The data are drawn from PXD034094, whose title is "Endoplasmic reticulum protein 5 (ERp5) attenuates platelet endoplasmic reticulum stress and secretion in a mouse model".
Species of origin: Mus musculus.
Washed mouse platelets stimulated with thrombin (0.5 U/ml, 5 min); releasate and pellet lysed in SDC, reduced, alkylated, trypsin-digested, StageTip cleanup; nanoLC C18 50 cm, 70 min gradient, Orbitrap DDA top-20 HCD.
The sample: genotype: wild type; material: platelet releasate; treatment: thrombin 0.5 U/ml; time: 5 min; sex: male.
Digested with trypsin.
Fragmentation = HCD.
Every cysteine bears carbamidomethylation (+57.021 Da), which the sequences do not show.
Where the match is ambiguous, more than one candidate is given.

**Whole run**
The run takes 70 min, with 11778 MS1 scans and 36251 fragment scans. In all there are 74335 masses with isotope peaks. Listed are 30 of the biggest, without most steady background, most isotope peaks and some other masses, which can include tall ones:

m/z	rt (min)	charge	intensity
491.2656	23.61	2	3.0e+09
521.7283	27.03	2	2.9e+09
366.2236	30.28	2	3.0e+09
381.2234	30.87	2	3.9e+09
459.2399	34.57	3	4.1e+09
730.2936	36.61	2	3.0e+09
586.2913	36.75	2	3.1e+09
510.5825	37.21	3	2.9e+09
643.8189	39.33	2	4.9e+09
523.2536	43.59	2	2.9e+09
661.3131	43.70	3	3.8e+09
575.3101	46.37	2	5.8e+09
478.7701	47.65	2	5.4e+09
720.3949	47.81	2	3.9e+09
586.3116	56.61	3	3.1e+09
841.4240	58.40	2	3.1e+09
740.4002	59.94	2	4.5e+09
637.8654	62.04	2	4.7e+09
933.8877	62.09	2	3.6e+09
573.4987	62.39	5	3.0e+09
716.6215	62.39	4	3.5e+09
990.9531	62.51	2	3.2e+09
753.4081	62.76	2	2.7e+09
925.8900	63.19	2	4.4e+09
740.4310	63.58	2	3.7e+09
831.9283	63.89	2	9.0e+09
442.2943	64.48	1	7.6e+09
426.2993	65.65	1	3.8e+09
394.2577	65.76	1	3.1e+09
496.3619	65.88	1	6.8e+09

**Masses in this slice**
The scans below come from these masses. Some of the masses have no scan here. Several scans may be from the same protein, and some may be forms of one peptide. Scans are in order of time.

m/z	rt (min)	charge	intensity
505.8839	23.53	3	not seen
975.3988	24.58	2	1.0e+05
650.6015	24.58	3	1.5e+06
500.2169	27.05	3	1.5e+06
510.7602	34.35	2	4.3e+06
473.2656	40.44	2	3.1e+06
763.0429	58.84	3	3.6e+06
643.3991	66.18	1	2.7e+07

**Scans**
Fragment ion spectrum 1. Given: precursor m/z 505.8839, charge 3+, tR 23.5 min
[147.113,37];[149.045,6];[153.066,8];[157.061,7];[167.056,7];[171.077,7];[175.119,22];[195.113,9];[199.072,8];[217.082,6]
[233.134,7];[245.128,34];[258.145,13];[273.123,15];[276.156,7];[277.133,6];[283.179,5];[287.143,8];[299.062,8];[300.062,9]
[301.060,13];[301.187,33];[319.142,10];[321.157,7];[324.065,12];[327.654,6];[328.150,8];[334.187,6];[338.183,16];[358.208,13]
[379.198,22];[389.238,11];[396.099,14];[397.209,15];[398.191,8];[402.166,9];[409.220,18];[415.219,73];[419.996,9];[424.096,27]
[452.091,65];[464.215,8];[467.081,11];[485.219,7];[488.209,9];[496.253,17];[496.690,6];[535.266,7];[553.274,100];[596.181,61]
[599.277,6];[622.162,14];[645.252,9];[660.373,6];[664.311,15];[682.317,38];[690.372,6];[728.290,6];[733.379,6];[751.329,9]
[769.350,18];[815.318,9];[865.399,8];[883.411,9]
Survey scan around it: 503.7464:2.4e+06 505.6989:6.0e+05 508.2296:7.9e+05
Best hit: M[+15.9949]LHSCTSEGSAYR picked at isotope +1
Probability correct: 85%
Not ruled out: MLH[+15.9949]SCTSEGSAYR picked at isotope +1 [10%]
Positional isomers that this scan does not fully resolve.
Interpreted peaks (top candidate): y5 = 553.274; y6 = 682.317; y1 = 175.119; y3 = 409.220; y7 = 769.350; y4 = 496.253; y2 = 338.183; y6-H2O = 664.311; b5 = 645.252; b7-H2O = 815.318; b3 = 398.191; b4 = 485.219; y2-NH3 = 321.157; a2 = 233.134; y5-H2O = 535.266; b3-CH4SO = 334.187; b6-H2O = 728.290

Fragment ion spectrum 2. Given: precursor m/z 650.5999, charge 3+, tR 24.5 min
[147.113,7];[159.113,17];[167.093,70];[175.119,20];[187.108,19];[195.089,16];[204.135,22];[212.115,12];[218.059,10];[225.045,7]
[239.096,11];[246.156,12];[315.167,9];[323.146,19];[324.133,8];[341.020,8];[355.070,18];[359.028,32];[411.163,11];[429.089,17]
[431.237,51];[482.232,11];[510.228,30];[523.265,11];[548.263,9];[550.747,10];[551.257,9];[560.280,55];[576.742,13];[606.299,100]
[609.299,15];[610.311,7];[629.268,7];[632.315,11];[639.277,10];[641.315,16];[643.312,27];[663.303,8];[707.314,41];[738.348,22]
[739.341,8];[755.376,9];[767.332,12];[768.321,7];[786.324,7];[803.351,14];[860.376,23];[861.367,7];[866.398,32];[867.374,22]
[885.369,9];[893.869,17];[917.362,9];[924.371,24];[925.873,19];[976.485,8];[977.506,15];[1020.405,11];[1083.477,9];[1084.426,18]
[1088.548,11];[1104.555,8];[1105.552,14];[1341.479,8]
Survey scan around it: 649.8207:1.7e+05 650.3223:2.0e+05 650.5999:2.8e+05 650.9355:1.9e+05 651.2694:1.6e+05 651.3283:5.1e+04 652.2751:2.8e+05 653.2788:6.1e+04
Best hit: VSEGHVEQCGCM[+15.9949]EGQAR
Probability correct: 99%
Not ruled out: n/a
Interpreted peaks: y5 = 560.280; y4 = 431.237; y6 = 707.314; b8 = 866.398; b5 = 510.228; y6-CH4SO = 643.312; y8 = 924.371; b7 = 738.348; y1 = 175.119; y16²⁺ = 925.873; b2 = 187.108; a2 = 159.113; y16-CH4SO²⁺ = 893.869; b6 = 609.299; y7-CH4SO = 803.351; y2 = 246.156; y9-CH4SO = 1020.405; int. SEGH = 411.163; y16-NH3²⁺ = 917.362; int. EGH = 324.133; p-CH4SO³⁺ = 629.268

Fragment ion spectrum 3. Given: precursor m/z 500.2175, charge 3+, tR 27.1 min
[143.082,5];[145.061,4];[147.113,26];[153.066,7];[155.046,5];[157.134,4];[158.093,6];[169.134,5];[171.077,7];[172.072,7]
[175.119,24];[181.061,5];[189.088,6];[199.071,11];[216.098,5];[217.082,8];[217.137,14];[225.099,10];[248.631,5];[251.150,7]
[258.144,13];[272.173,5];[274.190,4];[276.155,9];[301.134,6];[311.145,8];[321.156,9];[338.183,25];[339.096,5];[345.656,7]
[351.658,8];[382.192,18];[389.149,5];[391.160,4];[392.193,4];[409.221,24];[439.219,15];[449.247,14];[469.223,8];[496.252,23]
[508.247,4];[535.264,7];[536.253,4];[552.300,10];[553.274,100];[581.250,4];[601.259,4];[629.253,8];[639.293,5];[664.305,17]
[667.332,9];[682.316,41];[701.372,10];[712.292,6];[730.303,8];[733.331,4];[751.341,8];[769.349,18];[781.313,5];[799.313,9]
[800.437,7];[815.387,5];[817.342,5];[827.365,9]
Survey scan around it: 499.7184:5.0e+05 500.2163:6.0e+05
Best hit: MLHSCTSEGSAYR
Probability correct: 99%
Not ruled out: n/a
Interpreted peaks: y5 = 553.274; y6 = 682.316; y2 = 338.183; y1 = 175.119; y3 = 409.221; y4 = 496.252; b3 = 382.192; y7 = 769.349; y6-H2O = 664.305; a2 = 217.137; int. SE-H2O = 199.071; int. HS = 225.099; y2-NH3 = 321.156; y7-H2O = 751.341; b4 = 469.223; b6 = 730.303; b5 = 629.253; int. SE = 217.082; y5-H2O = 535.264; int. TS-H2O = 171.077; int. LH = 251.150; b6-H2O = 712.292; y1-NH3 = 158.093; int. TS = 189.088; int. GSA = 216.098; y4²⁺ = 248.631; b7 = 817.342; y3-NH3 = 392.193; int. GS = 145.061; a5 = 601.259

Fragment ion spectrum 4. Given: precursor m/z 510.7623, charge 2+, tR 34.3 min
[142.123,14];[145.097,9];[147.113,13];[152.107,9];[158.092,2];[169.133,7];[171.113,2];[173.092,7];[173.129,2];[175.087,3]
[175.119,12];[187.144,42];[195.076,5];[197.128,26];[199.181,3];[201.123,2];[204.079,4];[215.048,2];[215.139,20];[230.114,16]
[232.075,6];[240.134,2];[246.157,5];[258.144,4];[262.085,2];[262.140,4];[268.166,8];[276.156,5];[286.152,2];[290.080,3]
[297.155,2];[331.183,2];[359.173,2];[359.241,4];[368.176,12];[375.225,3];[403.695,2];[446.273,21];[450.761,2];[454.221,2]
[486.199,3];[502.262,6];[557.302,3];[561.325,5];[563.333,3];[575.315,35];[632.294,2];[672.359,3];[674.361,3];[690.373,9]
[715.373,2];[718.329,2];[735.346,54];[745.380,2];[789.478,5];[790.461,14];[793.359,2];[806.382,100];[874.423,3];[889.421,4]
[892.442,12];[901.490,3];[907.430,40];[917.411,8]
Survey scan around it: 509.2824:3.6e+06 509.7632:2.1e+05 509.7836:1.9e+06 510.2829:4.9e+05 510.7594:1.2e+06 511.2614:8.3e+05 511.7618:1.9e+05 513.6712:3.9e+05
Best hit: LTACESLAR
Probability correct: 99%
Not ruled out: n/a
Interpreted peaks: y7 = 806.382; y6 = 735.346; a2 = 187.144; y8 = 907.430; y5 = 575.315; b2-H2O = 197.128; y4 = 446.273; b2 = 215.139; y1 = 175.119; y6²⁺ = 368.176; int. TA-CO = 145.097; b3-H2O = 268.166; int. TA = 173.092; int. AC = 232.075; y2 = 246.157; y8-H2O = 889.421; int. AC-CO = 204.079; y3 = 359.241; y5-H2O = 557.302; int. CE = 290.080; int. SL-CO = 173.129; y6-H2O²⁺ = 359.173; y7²⁺ = 403.695; int. SL = 201.123; int. CE-CO = 262.085; y8²⁺ = 454.221; y1-NH3 = 158.092

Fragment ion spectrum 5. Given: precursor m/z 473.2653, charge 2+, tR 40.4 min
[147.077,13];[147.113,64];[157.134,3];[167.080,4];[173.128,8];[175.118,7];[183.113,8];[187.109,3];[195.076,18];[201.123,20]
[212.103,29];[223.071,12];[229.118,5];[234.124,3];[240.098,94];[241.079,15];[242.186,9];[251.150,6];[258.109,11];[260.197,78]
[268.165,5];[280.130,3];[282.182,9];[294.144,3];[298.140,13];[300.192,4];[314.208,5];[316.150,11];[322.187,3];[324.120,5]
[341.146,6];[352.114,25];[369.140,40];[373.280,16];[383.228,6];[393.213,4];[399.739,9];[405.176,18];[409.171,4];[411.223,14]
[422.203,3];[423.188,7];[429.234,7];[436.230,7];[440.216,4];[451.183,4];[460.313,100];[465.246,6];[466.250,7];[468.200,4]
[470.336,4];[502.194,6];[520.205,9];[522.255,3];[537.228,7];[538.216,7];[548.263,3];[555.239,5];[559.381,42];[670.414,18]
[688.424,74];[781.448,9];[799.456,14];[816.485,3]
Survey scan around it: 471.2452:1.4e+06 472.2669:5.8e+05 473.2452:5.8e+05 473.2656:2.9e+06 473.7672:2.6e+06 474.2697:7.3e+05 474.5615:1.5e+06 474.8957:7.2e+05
Best hit: EQEVSILK
Probability correct: 99%
Not ruled out: n/a
Interpreted peaks: y4 = 460.313; b2-H2O = 240.098; y2 = 260.197; y6 = 688.424; y1 = 147.113; y5 = 559.381; b3-H2O = 369.140; int. SI = 201.123; y6-H2O = 670.414; y3 = 373.280; b2-NH3 = 241.079; y7-NH3 = 799.456; int. EVS-H2O = 298.140; int. EVS = 316.150; b2 = 258.109; y2-H2O = 242.186; y7-H2O²⁺ = 399.739; int. VSI-H2O = 282.182; int. SI-CO = 173.128; int. SI-H2O = 183.113; int. EVSI = 429.234; int. SIL = 314.208; int. EV = 229.118; b5-H2O = 555.239; int. VSI = 300.192; int. VS = 187.109; y7 = 816.485

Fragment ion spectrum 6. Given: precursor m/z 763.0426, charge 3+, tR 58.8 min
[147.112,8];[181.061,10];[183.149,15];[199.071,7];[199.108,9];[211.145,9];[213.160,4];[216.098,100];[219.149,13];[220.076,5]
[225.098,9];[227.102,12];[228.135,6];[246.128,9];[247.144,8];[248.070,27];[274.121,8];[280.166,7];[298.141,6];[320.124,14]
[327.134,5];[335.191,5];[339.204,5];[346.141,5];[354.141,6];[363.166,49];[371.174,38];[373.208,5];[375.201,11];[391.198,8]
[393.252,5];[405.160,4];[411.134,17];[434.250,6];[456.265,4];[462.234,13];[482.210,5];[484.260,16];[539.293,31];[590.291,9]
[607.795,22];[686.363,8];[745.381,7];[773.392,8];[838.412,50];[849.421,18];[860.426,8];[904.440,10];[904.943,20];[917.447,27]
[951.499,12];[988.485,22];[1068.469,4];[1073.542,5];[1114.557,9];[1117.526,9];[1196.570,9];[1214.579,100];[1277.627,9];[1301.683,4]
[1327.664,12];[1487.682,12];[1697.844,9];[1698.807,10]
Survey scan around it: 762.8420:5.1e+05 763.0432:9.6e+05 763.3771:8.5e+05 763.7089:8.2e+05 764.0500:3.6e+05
Best hit: SQFVQPICLPEAGSSFPTGHK
Probability correct: 99%
Not ruled out: n/a
Interpreted peaks: y12 = 1214.579; b2 = 216.098; b3 = 363.166; int. PIC = 371.174; y5 = 539.293; y9 = 917.447; y10 = 988.485; y12²⁺ = 607.795; y17-NH3²⁺ = 904.943; y16²⁺ = 849.421; int. PICL = 484.260; int. PI-CO = 183.149; int. FV-CO = 219.149; b4 = 462.234; y13 = 1327.664; y14 = 1487.682; int. PE = 227.102; int. QFV = 375.201; y17-H2O²⁺ = 904.440; y12-H2O = 1196.570; b5 = 590.291; int. PI = 211.145; y16 = 1697.844; y11 = 1117.526; int. IC-CO = 246.128; int. PT = 199.108; int. FV = 247.144; y8 = 860.426; y1 = 147.112; y6 = 686.363; int. IC = 274.121; y7 = 773.392; b2-NH3 = 199.071; int. PEA = 298.141; int. VQ = 228.135; int. QPI = 339.204; b3-NH3 = 346.141; b9 = 1073.542
Probably mixed in: SCYYLPCFVTSK (2+), giving b2 = 248.070; y3 = 335.191; b3 = 411.134; y7 = 838.412; y8 = 951.499; y9 = 1114.557; y10 = 1277.627

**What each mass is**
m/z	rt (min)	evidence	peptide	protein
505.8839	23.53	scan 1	M[+15.9949]LHSCTSEGSAYR picked at isotope +1 (site uncertain)	Hgfac
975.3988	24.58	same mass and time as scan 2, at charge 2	VSEGHVEQCGCM[+15.9949]EGQAR	Hgfac
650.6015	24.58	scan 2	VSEGHVEQCGCM[+15.9949]EGQAR	Hgfac
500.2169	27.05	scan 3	MLHSCTSEGSAYR	Hgfac
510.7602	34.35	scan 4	LTACESLAR	Hgfac
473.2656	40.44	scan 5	EQEVSILK	Myh9
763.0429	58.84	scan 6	SQFVQPICLPEAGSSFPTGHK	Hgfac
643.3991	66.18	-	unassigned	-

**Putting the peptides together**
- Scans 1, 2, 3, 4 and 6: 4 peptides of Hepatocyte growth factor activator serine protease (Hgfac, Q9R098). These scans cover residues 115-127, 217-233, 361-369 and 512-532 of its 653 residues.